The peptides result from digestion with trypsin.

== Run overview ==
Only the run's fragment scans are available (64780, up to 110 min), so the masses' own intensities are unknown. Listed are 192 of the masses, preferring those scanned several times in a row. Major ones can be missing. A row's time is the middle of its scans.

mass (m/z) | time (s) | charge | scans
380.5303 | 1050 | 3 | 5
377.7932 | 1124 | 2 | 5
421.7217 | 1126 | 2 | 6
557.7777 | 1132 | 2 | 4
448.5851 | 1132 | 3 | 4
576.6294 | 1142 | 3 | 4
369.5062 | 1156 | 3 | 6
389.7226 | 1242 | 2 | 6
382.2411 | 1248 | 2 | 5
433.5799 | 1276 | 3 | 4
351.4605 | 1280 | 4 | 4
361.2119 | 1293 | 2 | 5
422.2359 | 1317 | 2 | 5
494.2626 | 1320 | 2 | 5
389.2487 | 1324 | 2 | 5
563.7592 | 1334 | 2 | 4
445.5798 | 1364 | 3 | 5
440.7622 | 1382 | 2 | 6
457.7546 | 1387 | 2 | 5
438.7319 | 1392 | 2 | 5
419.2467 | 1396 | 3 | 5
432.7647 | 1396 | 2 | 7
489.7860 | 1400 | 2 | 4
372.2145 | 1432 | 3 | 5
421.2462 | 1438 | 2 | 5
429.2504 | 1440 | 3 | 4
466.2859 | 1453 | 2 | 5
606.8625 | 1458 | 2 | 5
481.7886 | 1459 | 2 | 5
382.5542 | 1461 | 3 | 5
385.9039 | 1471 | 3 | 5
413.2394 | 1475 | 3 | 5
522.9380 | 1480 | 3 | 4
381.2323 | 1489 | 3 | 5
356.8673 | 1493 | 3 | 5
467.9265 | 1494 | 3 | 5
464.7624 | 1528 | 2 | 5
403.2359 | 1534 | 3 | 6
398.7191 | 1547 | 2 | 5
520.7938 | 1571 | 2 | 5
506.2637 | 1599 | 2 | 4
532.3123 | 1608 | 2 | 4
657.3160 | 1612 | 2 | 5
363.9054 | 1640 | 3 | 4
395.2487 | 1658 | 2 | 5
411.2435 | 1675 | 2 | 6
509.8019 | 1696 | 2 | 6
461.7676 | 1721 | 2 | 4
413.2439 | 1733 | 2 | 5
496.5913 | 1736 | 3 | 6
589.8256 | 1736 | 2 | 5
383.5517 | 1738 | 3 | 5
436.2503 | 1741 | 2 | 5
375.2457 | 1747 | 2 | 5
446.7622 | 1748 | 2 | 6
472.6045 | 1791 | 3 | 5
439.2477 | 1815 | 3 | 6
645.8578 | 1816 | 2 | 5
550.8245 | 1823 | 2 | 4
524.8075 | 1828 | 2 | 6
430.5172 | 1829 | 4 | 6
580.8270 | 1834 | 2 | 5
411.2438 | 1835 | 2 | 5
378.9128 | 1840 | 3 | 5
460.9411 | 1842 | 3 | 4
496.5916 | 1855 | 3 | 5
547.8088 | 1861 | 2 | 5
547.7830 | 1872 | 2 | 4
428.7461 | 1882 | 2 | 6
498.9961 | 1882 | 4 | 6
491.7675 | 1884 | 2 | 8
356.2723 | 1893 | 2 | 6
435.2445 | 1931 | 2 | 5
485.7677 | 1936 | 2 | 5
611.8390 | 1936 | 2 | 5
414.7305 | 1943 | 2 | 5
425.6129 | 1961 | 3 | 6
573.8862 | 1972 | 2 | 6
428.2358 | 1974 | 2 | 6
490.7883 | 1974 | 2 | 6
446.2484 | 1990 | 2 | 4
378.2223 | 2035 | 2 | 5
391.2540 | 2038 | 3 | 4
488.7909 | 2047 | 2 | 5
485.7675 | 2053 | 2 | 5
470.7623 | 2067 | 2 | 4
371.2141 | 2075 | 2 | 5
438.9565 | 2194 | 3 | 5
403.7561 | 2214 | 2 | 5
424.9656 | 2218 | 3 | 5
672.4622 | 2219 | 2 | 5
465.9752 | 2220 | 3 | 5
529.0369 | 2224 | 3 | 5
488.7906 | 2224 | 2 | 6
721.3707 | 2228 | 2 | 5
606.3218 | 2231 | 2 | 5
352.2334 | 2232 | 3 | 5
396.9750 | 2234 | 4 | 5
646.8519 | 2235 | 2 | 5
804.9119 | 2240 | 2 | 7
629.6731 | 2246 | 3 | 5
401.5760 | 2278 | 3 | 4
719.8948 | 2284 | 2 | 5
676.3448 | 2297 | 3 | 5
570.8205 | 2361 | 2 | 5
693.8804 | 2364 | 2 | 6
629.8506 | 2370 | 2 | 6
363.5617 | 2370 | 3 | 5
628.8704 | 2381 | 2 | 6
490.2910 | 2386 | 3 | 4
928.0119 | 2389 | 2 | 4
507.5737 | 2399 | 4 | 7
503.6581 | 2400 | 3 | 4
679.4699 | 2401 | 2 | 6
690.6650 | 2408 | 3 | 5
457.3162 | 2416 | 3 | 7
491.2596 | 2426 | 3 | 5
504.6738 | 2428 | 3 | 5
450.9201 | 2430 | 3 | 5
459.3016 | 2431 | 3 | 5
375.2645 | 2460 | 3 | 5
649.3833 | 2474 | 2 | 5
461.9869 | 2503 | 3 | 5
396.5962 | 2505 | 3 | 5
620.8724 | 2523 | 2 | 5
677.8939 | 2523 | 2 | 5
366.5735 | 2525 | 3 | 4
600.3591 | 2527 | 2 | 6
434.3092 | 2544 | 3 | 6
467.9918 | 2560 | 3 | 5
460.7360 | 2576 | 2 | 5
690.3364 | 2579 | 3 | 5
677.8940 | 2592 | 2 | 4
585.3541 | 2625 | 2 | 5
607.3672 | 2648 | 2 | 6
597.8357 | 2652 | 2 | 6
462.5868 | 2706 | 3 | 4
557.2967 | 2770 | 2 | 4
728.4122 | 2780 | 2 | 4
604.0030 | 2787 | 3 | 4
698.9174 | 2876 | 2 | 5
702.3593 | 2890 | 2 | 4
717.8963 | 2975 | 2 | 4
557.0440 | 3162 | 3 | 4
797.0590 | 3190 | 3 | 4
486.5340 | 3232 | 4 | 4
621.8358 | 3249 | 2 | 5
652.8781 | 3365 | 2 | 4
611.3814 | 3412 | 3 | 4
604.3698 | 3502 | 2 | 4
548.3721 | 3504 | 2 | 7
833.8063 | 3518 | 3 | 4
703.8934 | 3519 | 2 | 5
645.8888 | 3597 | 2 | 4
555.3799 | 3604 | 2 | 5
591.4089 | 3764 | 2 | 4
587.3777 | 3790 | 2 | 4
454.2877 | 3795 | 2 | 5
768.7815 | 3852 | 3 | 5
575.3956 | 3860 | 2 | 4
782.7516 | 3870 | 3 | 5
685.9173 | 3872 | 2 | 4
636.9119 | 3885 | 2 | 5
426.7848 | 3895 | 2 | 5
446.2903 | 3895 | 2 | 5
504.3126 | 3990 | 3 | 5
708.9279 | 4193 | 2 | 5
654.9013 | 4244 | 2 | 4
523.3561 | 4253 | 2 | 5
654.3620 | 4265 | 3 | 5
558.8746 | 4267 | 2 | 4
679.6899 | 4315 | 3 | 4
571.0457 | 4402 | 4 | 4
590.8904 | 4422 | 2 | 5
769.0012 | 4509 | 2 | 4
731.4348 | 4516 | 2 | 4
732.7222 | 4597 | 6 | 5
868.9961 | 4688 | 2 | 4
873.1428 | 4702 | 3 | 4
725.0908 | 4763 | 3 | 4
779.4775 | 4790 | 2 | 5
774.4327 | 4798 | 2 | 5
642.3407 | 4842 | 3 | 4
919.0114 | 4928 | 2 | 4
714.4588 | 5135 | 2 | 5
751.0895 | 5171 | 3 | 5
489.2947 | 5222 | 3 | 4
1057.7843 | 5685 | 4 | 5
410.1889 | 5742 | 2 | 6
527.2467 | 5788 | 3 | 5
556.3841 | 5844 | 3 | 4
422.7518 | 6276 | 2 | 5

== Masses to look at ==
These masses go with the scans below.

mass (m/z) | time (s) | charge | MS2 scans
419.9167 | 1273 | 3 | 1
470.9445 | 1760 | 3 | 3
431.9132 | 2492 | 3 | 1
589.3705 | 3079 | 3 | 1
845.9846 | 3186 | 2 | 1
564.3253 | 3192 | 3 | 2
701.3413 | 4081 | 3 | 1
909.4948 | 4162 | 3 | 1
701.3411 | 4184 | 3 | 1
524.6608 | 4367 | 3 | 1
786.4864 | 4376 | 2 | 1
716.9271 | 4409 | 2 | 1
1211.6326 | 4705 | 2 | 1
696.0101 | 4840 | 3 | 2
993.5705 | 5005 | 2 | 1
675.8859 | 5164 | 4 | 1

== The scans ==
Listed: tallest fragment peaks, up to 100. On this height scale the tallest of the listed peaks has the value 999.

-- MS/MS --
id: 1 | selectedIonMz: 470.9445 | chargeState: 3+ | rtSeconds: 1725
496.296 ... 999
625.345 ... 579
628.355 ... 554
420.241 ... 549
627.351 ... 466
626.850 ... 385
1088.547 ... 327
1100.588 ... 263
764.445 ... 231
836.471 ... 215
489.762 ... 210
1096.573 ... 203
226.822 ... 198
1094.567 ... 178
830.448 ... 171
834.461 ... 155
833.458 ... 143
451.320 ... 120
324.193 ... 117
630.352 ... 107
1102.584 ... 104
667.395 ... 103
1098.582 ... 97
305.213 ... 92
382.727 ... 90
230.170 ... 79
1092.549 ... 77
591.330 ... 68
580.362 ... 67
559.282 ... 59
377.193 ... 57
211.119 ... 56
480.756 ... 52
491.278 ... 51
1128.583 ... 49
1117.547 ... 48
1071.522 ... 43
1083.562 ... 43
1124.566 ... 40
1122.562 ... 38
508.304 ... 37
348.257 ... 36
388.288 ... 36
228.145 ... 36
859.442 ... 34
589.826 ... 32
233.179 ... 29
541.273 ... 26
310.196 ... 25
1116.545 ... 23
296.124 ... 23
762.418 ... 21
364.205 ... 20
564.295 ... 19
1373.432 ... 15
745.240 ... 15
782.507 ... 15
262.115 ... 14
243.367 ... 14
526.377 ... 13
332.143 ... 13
Top hit: [TMTpro]-DARPSEK[TMTpro], 0.99
Annotated peaks:
451.320 y1+
580.362 y2+
667.395 y3+
764.445 y4+
382.727 y4++
496.296 y6++
420.241 b1+
491.278 b2+
324.193 b3++
480.756 b6++
630.352 b3-NH3+
364.205 b4-NH3++
305.213 whole tag

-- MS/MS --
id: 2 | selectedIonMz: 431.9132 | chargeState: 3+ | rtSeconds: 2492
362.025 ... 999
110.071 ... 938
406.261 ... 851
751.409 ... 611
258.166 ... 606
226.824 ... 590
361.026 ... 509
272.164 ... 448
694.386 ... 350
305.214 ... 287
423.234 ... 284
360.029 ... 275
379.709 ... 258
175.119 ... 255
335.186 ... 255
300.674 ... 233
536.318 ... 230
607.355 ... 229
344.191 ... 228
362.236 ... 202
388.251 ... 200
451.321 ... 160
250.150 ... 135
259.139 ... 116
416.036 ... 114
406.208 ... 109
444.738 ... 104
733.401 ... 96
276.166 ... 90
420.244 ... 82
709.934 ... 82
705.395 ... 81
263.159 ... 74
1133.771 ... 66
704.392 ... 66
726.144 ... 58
Top hit: [TMTpro]-THGSALFTR, 0.99
Annotated peaks:
175.119 y1+
276.166 y2+
423.234 y3+
536.318 y4+
607.355 y5+
694.386 y6+
751.409 y7+
444.738 y8++
406.261 b1+
272.164 b2++
300.674 b3++
344.191 b4++
379.709 b5++
259.139 y2-NH3+
406.208 y3-NH3+
733.401 y7-H2O+
263.159 b2-H2O++
335.186 b4-H2O++
110.071 immonium H
305.214 whole tag

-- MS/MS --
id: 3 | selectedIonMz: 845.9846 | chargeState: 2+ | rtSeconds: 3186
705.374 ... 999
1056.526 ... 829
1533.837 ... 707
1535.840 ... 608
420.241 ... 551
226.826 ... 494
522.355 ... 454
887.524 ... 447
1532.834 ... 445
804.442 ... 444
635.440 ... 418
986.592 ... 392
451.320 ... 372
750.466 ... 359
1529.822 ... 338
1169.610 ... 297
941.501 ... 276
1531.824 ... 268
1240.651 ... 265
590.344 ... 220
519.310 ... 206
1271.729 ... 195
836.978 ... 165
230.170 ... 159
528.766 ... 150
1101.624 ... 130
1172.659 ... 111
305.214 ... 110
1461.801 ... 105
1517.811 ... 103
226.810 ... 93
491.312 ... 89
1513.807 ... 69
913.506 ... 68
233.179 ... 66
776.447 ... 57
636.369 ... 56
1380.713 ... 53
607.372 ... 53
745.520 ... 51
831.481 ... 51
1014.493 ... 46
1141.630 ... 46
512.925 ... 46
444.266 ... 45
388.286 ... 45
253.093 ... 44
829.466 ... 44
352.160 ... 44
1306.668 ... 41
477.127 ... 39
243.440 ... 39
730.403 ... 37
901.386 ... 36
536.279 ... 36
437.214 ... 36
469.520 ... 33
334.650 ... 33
Top hit: [TMTpro]-DVADVHDIAK[TMTpro], 0.99
Annotated peaks:
451.320 y1+
522.355 y2+
635.440 y3+
750.466 y4+
887.524 y5+
444.266 y5++
986.592 y6+
1101.624 y7+
1172.659 y8+
1271.729 y9+
636.369 y9++
420.241 b1+
519.310 b2+
590.344 b3+
705.374 b4+
804.442 b5+
941.501 b6+
1056.526 b7+
528.766 b7++
1169.610 b8+
1240.651 b9+
491.312 a2+
776.447 a5+
913.506 a6+
836.978 parent-H2O++
253.093 internal-HD
352.160 internal-DVH
437.214 internal-HDIA
305.214 whole tag

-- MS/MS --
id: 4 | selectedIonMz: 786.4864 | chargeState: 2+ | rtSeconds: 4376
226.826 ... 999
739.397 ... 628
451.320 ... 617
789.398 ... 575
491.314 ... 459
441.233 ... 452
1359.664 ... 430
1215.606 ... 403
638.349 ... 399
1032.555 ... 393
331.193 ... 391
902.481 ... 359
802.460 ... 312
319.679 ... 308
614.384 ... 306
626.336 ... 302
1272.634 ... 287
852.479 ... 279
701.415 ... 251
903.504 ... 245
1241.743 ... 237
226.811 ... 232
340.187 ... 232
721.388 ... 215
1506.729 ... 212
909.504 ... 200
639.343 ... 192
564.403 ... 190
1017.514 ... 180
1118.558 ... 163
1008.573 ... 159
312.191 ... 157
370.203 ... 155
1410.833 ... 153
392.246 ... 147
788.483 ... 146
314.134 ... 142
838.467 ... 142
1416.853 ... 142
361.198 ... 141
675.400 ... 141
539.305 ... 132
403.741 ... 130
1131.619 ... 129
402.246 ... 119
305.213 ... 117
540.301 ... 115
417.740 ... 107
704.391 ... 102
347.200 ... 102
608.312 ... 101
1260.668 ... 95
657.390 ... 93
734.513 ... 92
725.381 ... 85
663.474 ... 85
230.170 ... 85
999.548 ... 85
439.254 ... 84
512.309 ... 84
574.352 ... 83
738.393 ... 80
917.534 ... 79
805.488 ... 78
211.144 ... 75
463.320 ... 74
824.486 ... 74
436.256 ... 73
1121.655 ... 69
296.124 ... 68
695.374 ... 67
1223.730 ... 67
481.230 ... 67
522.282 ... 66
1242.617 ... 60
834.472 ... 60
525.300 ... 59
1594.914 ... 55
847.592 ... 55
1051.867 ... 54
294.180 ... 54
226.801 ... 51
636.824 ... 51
Top hit: [TMTpro]-MTTSLAVIK[TMTpro], 0.90
Annotated peaks:
451.320 y1+
564.403 y2+
663.474 y3+
734.513 y4+
847.592 y5+
436.256 b1+
638.349 b3+
725.381 b4+
838.467 b5+
909.504 b6+
1008.573 b7+
1121.655 b8+
305.213 whole tag
Looks chimeric with: [TMTpro]-SVM[Oxidation]TLFSGPTDIYSHQVR, 3+, precursor 786.74. Ions: y3+ 402.246, b2+ 491.314, y4+ 539.305, y5+ 626.336, b4+ 739.397, y6+ 789.398, b5+ 852.479, y7+ 902.481, b6+ 999.548, y8+ 1017.514, y9+ 1118.558, y10+ 1215.606, y11+ 1272.634, y12+ 1359.664, y13+ 1506.729

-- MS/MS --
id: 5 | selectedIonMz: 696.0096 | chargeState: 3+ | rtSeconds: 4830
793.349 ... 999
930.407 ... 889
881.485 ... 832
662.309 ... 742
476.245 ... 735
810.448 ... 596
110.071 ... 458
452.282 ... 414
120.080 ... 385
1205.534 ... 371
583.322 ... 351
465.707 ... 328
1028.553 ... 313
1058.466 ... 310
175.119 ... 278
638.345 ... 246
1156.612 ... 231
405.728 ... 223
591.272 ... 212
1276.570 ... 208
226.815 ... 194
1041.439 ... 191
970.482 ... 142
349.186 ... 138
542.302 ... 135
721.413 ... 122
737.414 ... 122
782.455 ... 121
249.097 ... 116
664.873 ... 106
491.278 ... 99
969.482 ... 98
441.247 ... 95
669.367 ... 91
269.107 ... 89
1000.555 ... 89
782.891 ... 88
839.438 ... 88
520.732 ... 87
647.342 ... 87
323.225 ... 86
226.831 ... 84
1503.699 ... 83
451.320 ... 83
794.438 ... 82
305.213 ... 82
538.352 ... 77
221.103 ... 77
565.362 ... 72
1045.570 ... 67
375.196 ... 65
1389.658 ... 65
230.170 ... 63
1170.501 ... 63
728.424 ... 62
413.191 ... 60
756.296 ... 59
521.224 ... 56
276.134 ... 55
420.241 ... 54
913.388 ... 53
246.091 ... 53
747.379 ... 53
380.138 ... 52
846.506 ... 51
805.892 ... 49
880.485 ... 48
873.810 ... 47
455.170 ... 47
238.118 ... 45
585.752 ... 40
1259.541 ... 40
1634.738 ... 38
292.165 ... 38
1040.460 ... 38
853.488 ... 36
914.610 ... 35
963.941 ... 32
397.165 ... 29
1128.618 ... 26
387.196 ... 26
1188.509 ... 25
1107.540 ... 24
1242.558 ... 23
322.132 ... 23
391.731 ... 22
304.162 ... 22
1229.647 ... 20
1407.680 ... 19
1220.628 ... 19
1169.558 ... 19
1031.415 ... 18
Top hit: [TMTpro]-FMNLAFQHMADTAER, 0.99
Annotated peaks:
175.119 y1+
304.162 y2+
375.196 y3+
476.245 y4+
591.272 y5+
662.309 y6+
793.349 y7+
930.407 y8+
465.707 y8++
1058.466 y9+
1205.534 y10+
1276.570 y11+
1389.658 y12+
1503.699 y13+
1634.738 y14+
452.282 b1+
583.322 b2+
810.448 b4+
881.485 b5+
1028.553 b6+
1156.612 b7+
647.342 b8++
805.892 b11++
913.388 y8-NH3+
1040.460 y9-H2O+
1041.439 y9-NH3+
520.732 y9-H2O++
521.224 y9-NH3++
1188.509 y10-NH3+
1259.541 y11-NH3+
1407.680 b9-NH3+
669.367 a3+
782.455 a4+
853.488 a5+
1000.555 a6+
1128.618 a7+
246.091 internal-MN
269.107 internal-HM
276.134 internal-FQ
397.165 internal-QHM
413.191 internal-FQH
455.170 internal-HMAD
110.071 immonium H
120.080 immonium F
305.213 whole tag

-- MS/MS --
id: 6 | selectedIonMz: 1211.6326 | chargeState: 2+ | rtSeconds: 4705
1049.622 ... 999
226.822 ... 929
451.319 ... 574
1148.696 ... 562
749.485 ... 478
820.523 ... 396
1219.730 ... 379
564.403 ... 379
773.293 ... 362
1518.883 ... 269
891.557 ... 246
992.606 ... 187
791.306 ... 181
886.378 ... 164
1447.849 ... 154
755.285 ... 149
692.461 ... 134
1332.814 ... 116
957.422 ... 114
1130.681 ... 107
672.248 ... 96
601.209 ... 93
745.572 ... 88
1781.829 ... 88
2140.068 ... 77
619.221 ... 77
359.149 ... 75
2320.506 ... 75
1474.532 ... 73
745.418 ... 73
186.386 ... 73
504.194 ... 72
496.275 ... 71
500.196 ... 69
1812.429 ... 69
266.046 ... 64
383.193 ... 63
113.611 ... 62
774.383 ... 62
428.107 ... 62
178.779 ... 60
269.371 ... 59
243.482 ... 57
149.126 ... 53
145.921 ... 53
Top hit: SGETEDATIADLAVGTAAGQIK[TMTpro], 0.99
Annotated peaks:
451.319 y1+
564.403 y2+
692.461 y3+
749.485 y4+
820.523 y5+
891.557 y6+
992.606 y7+
1049.622 y8+
1148.696 y9+
1219.730 y10+
1332.814 y11+
1447.849 y12+
1518.883 y13+
504.194 b5+
619.221 b6+
791.306 b8+
1130.681 y9-H2O+
601.209 b6-H2O+
672.248 b7-H2O+
773.293 b8-H2O+
886.378 b9-H2O+
957.422 b10-H2O+

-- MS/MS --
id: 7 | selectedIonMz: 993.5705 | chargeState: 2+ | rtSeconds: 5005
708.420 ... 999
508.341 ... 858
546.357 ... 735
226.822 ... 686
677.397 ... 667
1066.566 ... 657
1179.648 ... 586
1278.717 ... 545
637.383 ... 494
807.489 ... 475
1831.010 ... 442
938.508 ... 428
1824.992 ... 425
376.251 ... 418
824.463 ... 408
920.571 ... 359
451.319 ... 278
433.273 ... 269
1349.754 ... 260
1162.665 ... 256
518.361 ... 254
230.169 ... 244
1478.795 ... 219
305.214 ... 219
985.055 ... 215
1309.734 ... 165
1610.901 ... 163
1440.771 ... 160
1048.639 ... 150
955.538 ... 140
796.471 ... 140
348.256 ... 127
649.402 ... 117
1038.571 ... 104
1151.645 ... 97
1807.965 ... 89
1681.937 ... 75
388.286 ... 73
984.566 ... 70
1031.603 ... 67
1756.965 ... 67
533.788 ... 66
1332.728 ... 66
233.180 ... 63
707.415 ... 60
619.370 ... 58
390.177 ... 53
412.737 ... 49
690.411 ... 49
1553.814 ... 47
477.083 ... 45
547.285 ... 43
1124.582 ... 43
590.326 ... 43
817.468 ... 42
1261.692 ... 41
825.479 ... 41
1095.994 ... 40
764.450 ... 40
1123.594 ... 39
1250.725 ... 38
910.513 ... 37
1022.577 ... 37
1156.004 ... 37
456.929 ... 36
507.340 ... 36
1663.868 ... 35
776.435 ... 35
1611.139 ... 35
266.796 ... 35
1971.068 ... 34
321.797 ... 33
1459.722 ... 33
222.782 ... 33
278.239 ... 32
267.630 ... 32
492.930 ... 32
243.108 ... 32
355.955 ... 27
Top hit: [TMTpro]-AGLMFNQLVAEGK[TMTpro], 0.99
Annotated peaks:
451.319 y1+
508.341 y2+
637.383 y3+
708.420 y4+
807.489 y5+
920.571 y6+
1048.639 y7+
1162.665 y8+
1309.734 y9+
1440.771 y10+
1610.901 y12+
376.251 b1+
433.273 b2+
546.357 b3+
677.397 b4+
824.463 b5+
938.508 b6+
1066.566 b7+
1179.648 b8+
1278.717 b9+
1349.754 b10+
1478.795 b11+
619.370 y3-H2O+
690.411 y4-H2O+
1031.603 y7-NH3+
1261.692 b9-NH3+
1332.728 b10-NH3+
348.256 a1+
518.361 a3+
649.402 a4+
796.471 a5+
910.513 a6+
1038.571 a7+
1250.725 a9+
984.566 parent-H2O++
985.055 parent-NH3++
243.108 internal-NQ
390.177 internal-FNQ
305.214 whole tag

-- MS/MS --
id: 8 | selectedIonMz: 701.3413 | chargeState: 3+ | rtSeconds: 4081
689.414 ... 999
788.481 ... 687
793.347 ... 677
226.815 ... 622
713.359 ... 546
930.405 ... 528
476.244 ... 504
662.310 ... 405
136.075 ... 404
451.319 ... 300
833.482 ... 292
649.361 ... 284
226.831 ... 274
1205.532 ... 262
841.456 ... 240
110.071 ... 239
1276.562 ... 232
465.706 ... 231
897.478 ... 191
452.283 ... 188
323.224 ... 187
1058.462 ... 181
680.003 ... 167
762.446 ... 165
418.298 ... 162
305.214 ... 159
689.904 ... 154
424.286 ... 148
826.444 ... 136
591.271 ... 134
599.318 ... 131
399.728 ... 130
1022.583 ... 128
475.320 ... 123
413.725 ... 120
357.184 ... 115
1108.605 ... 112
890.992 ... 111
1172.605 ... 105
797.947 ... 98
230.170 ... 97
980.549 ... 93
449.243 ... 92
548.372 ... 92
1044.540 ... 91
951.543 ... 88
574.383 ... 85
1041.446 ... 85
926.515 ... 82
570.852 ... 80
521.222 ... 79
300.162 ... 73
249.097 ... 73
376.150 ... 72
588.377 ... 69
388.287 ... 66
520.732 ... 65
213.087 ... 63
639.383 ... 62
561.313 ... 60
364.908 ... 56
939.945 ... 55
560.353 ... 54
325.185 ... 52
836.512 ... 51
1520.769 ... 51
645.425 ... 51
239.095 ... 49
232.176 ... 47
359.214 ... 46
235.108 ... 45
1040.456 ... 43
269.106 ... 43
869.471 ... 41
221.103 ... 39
Compared with scan 5, the neutral mass is about 16.00 Da heavier. Shared peaks include that scan's y5+, y6+, y7+, y8+, y8++, y9+, y10+ and y11+. Moved by the same mass: that scan's b2+ to 599.318, b4+ to 826.444, b5+ to 897.478, b6+ to 1044.540, b7+ to 1172.605.
Top hit: [TMTpro]-FM[Oxidation]NLAFQHMADTAER, 0.99
Annotated peaks:
476.244 y4+
591.271 y5+
662.310 y6+
793.347 y7+
930.405 y8+
465.706 y8++
1058.462 y9+
1205.532 y10+
1276.562 y11+
452.283 b1+
599.318 b2+
713.359 b3+
826.444 b4+
897.478 b5+
1044.540 b6+
1172.605 b7+
357.184 y3-H2O+
1040.456 y9-H2O+
1041.446 y9-NH3+
520.732 y9-H2O++
521.222 y9-NH3++
649.361 b3-CH4SO+
762.446 b4-CH4SO+
833.482 b5-CH4SO+
980.549 b6-CH4SO+
1108.605 b7-CH4SO+
424.286 a1+
680.003 parent-CH4SO+++
269.106 internal-HM
110.071 immonium H
305.214 whole tag

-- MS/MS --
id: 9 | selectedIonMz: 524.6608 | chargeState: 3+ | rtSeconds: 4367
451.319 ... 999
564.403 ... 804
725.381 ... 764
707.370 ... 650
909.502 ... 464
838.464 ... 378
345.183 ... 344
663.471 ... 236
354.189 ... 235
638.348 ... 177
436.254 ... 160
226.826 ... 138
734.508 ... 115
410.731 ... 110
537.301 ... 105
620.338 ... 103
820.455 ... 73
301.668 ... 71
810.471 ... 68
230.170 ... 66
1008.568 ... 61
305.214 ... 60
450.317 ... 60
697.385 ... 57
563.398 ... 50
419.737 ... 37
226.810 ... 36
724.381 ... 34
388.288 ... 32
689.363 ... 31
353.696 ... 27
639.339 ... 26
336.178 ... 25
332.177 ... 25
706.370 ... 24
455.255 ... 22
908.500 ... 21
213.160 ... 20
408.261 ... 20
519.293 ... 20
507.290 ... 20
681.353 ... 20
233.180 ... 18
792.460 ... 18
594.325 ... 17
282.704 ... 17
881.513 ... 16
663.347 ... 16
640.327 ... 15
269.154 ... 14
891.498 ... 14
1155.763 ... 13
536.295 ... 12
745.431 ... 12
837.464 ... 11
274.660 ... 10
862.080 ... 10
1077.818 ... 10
Same neutral mass as scan 4, in a different charge state and at about the same time. Recurring here: scan 4's b4+, b5+, b6+, b7+, y1+, y2+, y3+ and y4+.
Top hit: [TMTpro]-MTTSLAVIK[TMTpro], 0.99
Annotated peaks:
451.319 y1+
564.403 y2+
282.704 y2++
663.471 y3+
734.508 y4+
436.254 b1+
537.301 b2+
638.348 b3+
725.381 b4+
838.464 b5+
909.502 b6+
1008.568 b7+
519.293 b2-H2O+
620.338 b3-H2O+
707.370 b4-H2O+
820.455 b5-H2O+
891.498 b6-H2O+
408.261 a1+
697.385 a4+
810.471 a5+
213.160 internal-VI
305.214 whole tag

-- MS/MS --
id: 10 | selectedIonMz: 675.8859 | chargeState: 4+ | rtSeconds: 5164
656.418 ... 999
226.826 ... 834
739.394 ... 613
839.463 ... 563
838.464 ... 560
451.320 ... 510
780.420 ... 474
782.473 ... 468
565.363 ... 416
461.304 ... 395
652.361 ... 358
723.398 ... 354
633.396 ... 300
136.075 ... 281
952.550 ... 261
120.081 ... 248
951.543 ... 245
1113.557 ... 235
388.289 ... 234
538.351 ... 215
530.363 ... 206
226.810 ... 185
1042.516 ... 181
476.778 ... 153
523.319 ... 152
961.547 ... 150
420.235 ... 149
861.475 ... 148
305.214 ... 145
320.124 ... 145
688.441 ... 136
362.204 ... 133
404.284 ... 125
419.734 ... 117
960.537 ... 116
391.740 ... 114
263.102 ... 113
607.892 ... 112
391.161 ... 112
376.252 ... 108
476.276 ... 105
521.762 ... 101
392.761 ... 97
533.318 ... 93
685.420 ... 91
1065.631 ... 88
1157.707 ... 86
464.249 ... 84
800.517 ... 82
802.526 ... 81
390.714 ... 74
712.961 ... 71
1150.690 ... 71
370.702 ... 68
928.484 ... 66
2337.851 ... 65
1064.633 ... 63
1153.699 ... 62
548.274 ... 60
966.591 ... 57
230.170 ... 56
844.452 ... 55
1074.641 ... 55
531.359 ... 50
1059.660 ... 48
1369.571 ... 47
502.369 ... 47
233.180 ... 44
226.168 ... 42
Top hit: [TMTpro]-AFEAGFDAYLPK[TMTpro]PFSK[TMTpro], 0.99
Annotated peaks:
451.320 y1+
538.351 y2+
685.420 y3+
782.473 y4+
391.740 y4++
607.892 y5++
656.418 y6++
712.961 y7++
376.252 b1+
523.319 b2+
652.361 b3+
723.398 b4+
780.420 b5+
1042.516 b7+
1113.557 b8+
952.550 y11-NH3++
320.124 internal-GFD
391.161 internal-AGFD
120.081 immonium F
136.075 immonium Y
305.214 whole tag

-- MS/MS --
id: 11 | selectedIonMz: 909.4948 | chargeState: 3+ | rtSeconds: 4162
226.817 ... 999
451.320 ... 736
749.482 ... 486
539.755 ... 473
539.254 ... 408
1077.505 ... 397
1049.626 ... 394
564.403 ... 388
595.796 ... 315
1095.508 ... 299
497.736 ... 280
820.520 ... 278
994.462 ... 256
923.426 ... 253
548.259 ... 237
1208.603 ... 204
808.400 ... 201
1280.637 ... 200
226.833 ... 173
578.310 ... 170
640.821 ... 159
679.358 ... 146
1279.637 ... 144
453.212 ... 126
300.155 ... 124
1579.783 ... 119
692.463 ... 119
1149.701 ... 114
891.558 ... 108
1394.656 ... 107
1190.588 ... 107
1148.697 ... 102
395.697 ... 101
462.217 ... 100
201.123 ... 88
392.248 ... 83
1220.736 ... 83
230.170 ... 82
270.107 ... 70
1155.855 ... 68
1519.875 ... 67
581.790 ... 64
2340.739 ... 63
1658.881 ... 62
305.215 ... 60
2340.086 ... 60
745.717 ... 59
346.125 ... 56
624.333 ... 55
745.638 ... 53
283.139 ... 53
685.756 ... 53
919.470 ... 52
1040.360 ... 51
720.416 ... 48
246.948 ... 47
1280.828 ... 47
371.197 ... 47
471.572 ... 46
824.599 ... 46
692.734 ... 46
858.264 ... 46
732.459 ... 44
Relative to scan 6, the neutral mass is about 304.21 Da heavier. Recurring here: that scan's y1+, y2+, y3+, y4+, y5+, y6+, y8+ and y9+. Moved by the same mass: scan 6's b5+ to 808.400, b6+ to 923.426, b8+ to 1095.508.
Top hit: [TMTpro]-SGETEDATIADLAVGTAAGQIK[TMTpro], 0.99
Annotated peaks:
451.320 y1+
564.403 y2+
692.463 y3+
749.482 y4+
820.520 y5+
891.558 y6+
1049.626 y8+
1148.697 y9+
392.248 b1+
578.310 b3+
679.358 b4+
808.400 b5+
923.426 b6+
994.462 b7+
1095.508 b8+
1208.603 b9+
1279.637 b10+
1394.656 b11+
732.459 y4-NH3+
1077.505 b8-H2O+
1190.588 b9-H2O+
300.155 internal-IAD
346.125 internal-TED
305.215 whole tag
1149.701 y9+ isotope
1280.637 b10+ isotope

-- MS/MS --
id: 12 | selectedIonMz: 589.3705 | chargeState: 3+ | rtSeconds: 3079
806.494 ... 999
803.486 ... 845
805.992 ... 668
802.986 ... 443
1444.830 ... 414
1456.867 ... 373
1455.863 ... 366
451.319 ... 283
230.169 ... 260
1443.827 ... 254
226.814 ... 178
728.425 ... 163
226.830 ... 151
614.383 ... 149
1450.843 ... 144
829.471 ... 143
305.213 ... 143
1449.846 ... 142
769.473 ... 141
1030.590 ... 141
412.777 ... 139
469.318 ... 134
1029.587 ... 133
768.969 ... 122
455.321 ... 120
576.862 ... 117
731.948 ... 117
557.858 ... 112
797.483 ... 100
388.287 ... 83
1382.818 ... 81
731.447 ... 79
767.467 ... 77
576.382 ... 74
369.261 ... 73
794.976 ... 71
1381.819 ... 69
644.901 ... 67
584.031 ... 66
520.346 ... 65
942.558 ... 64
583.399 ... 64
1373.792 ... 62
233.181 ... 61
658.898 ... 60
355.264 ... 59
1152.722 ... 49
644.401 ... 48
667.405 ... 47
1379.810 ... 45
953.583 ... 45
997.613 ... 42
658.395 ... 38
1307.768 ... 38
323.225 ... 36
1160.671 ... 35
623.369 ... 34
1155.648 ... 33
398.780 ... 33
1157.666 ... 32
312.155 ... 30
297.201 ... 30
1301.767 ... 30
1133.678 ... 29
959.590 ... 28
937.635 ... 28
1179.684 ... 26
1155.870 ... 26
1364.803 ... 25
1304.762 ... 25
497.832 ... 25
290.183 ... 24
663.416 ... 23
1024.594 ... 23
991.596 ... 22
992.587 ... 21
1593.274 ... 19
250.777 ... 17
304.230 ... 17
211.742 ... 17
Top hit: [TMTpro]-K[TMTpro]SLTNYK[TMTpro], 0.99
Annotated peaks:
451.319 y1+
614.383 y2+
728.425 y3+
829.471 y4+
942.558 y5+
1029.587 y6+
369.261 b1++
412.777 b2++
937.635 b3+
469.318 b3++
1152.722 b5+
576.862 b5++
658.395 b6++
305.213 whole tag
658.898 b6++ isotope
1030.590 y6+ isotope

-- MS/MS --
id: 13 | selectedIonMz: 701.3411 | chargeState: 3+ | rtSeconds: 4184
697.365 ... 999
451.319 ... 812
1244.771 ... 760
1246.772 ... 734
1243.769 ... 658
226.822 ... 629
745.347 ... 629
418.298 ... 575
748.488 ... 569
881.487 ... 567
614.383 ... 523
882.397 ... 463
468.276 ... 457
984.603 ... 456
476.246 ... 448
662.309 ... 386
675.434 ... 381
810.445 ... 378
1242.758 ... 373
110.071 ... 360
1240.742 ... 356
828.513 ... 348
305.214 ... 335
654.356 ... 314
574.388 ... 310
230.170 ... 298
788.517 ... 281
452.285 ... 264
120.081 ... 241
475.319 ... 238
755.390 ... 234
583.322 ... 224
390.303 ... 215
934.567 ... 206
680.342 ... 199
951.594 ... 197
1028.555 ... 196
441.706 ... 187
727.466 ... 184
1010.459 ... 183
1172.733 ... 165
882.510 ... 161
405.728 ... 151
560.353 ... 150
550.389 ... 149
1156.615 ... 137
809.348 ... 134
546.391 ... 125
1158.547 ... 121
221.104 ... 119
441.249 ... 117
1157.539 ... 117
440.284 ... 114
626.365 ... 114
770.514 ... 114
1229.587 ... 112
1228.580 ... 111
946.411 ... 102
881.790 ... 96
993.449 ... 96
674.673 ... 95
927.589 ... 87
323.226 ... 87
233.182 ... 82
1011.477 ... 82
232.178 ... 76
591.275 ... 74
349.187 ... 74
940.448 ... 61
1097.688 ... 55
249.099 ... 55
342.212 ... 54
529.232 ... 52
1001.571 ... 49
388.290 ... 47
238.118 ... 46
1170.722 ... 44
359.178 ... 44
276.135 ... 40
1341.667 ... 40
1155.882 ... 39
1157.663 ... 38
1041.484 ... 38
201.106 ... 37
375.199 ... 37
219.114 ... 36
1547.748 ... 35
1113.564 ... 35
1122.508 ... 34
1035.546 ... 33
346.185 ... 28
The same precursor as scan 8, but 2 min later. A modification may sit on another residue here, which would move the fragments between the two sites. Recurring here: that scan's b1+, y4+, y5+ and y6+.
Top hit: [TMTpro]-FMNLAFQHM[Oxidation]ADTAER, 0.99
Annotated peaks:
375.199 y3+
476.246 y4+
591.275 y5+
662.309 y6+
809.348 y7+
946.411 y8+
452.285 b1+
583.322 b2+
697.365 b3+
810.445 b4+
881.487 b5+
1028.555 b6+
1156.615 b7+
745.347 y7-CH4SO+
1010.459 y9-CH4SO+
1157.539 y10-CH4SO+
680.342 b3-NH3+
110.071 immonium H
120.081 immonium F
305.214 whole tag
1158.547 y10-CH4SO+ isotope
Looks chimeric with: [TMTpro]-IGVTIYK[TMTpro], 2+, precursor 701.45. Ions: y1+ 451.319, b2+ 475.319, b3+ 574.388, y2+ 614.383, b4+ 675.434, y3+ 727.466, b5+ 788.517, y4+ 828.513, y5+ 927.589, y6+ 984.603

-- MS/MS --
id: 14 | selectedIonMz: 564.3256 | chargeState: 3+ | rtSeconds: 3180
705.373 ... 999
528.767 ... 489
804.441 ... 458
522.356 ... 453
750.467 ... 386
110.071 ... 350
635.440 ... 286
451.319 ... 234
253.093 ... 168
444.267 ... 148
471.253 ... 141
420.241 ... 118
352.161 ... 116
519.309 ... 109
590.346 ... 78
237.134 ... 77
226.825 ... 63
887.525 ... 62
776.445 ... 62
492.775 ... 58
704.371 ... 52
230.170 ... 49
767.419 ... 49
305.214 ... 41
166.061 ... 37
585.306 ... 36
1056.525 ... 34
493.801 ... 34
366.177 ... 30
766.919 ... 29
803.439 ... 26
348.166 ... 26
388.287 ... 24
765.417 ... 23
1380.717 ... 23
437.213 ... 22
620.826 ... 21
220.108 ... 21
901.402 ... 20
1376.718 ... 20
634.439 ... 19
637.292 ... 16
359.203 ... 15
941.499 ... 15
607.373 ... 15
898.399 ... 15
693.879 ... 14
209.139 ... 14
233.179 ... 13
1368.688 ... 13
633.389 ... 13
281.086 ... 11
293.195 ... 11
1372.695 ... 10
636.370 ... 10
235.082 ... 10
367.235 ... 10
The same neutral mass as scan 3, at another charge and at about the same time. The peaks in common include that scan's b7++, y1+, y2+, y3+, y4+, y5+, y5++ and y9++.
Top hit: [TMTpro]-DVADVHDIAK[TMTpro], 0.99
Annotated peaks:
451.319 y1+
522.356 y2+
635.440 y3+
750.467 y4+
887.525 y5+
444.267 y5++
493.801 y6++
636.370 y9++
420.241 b1+
519.309 b2+
590.346 b3+
705.373 b4+
804.441 b5+
941.499 b6+
471.253 b6++
1056.525 b7+
528.767 b7++
585.306 b8++
620.826 b9++
776.445 a5+
209.139 internal-VH-CO
237.134 internal-VH
253.093 internal-HD
352.161 internal-DVH
366.177 internal-HDI
437.213 internal-HDIA
110.071 immonium H
305.214 whole tag

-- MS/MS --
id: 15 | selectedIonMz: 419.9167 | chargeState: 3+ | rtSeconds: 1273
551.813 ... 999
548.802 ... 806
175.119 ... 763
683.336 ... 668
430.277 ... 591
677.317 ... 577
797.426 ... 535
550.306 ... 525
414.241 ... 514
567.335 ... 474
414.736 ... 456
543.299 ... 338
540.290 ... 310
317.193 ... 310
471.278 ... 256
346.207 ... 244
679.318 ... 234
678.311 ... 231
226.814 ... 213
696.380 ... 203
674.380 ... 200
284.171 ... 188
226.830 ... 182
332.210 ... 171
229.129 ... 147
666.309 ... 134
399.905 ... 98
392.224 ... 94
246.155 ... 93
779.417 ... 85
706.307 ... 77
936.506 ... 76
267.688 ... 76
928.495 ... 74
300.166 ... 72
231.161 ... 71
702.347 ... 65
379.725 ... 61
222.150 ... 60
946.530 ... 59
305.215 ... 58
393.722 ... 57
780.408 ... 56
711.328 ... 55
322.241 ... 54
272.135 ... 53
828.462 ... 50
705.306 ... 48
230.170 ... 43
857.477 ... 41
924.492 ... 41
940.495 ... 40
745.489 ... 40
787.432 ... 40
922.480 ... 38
Top hit: [TMTpro]-RTEHLAAR, 0.99
Annotated peaks:
175.119 y1+
246.155 y2+
317.193 y3+
430.277 y4+
567.335 y5+
284.171 y5++
696.380 y6+
797.426 y7+
231.161 b1++
346.207 b3++
828.462 b4+
414.736 b4++
471.278 b5++
229.129 y2-NH3+
300.166 y3-NH3+
550.306 y5-NH3+
779.417 y7-H2O+
674.380 b3-NH3+
414.241 parent-NH3+++
305.215 whole tag

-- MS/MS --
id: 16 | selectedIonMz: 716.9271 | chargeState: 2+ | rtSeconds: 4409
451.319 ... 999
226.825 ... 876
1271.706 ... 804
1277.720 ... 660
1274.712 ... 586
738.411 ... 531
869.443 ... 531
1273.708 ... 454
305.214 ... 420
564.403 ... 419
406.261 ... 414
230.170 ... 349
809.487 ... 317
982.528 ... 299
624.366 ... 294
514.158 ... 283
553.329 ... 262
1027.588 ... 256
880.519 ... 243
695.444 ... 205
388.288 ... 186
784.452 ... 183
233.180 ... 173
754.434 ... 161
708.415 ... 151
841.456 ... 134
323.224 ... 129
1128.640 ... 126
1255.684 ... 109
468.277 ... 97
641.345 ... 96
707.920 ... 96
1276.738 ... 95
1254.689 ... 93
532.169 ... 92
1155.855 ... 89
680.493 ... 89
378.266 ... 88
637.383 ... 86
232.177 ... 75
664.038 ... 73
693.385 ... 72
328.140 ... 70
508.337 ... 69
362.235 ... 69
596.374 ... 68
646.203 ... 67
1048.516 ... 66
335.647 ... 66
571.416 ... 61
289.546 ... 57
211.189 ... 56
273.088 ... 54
Top hit: [TMTpro]-TFANMLK[TMTpro], 0.99
Annotated peaks:
451.319 y1+
564.403 y2+
695.444 y3+
809.487 y4+
880.519 y5+
1027.588 y6+
406.261 b1+
553.329 b2+
624.366 b3+
738.411 b4+
869.443 b5+
982.528 b6+
378.266 a1+
596.374 a3+
841.456 a5+
707.920 parent-H2O++
708.415 parent-NH3++
305.214 whole tag

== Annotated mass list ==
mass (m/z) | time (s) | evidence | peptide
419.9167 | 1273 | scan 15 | [TMTpro]-RTEHLAAR
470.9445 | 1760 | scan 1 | [TMTpro]-DARPSEK[TMTpro]
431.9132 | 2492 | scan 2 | [TMTpro]-THGSALFTR
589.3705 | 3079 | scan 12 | [TMTpro]-K[TMTpro]SLTNYK[TMTpro]
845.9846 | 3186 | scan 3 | [TMTpro]-DVADVHDIAK[TMTpro]
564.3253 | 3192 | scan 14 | [TMTpro]-DVADVHDIAK[TMTpro]
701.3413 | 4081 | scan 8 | [TMTpro]-FM[Oxidation]NLAFQHMADTAER
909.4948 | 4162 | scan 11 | [TMTpro]-SGETEDATIADLAVGTAAGQIK[TMTpro]
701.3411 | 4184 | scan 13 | [TMTpro]-FMNLAFQHM[Oxidation]ADTAER
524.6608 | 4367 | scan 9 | [TMTpro]-MTTSLAVIK[TMTpro]
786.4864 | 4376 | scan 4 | [TMTpro]-MTTSLAVIK[TMTpro]
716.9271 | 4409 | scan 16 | [TMTpro]-TFANMLK[TMTpro]
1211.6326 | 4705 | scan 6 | SGETEDATIADLAVGTAAGQIK[TMTpro]
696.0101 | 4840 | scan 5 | [TMTpro]-FMNLAFQHMADTAER
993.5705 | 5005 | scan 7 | [TMTpro]-AGLMFNQLVAEGK[TMTpro]
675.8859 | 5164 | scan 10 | [TMTpro]-AFEAGFDAYLPK[TMTpro]PFSK[TMTpro]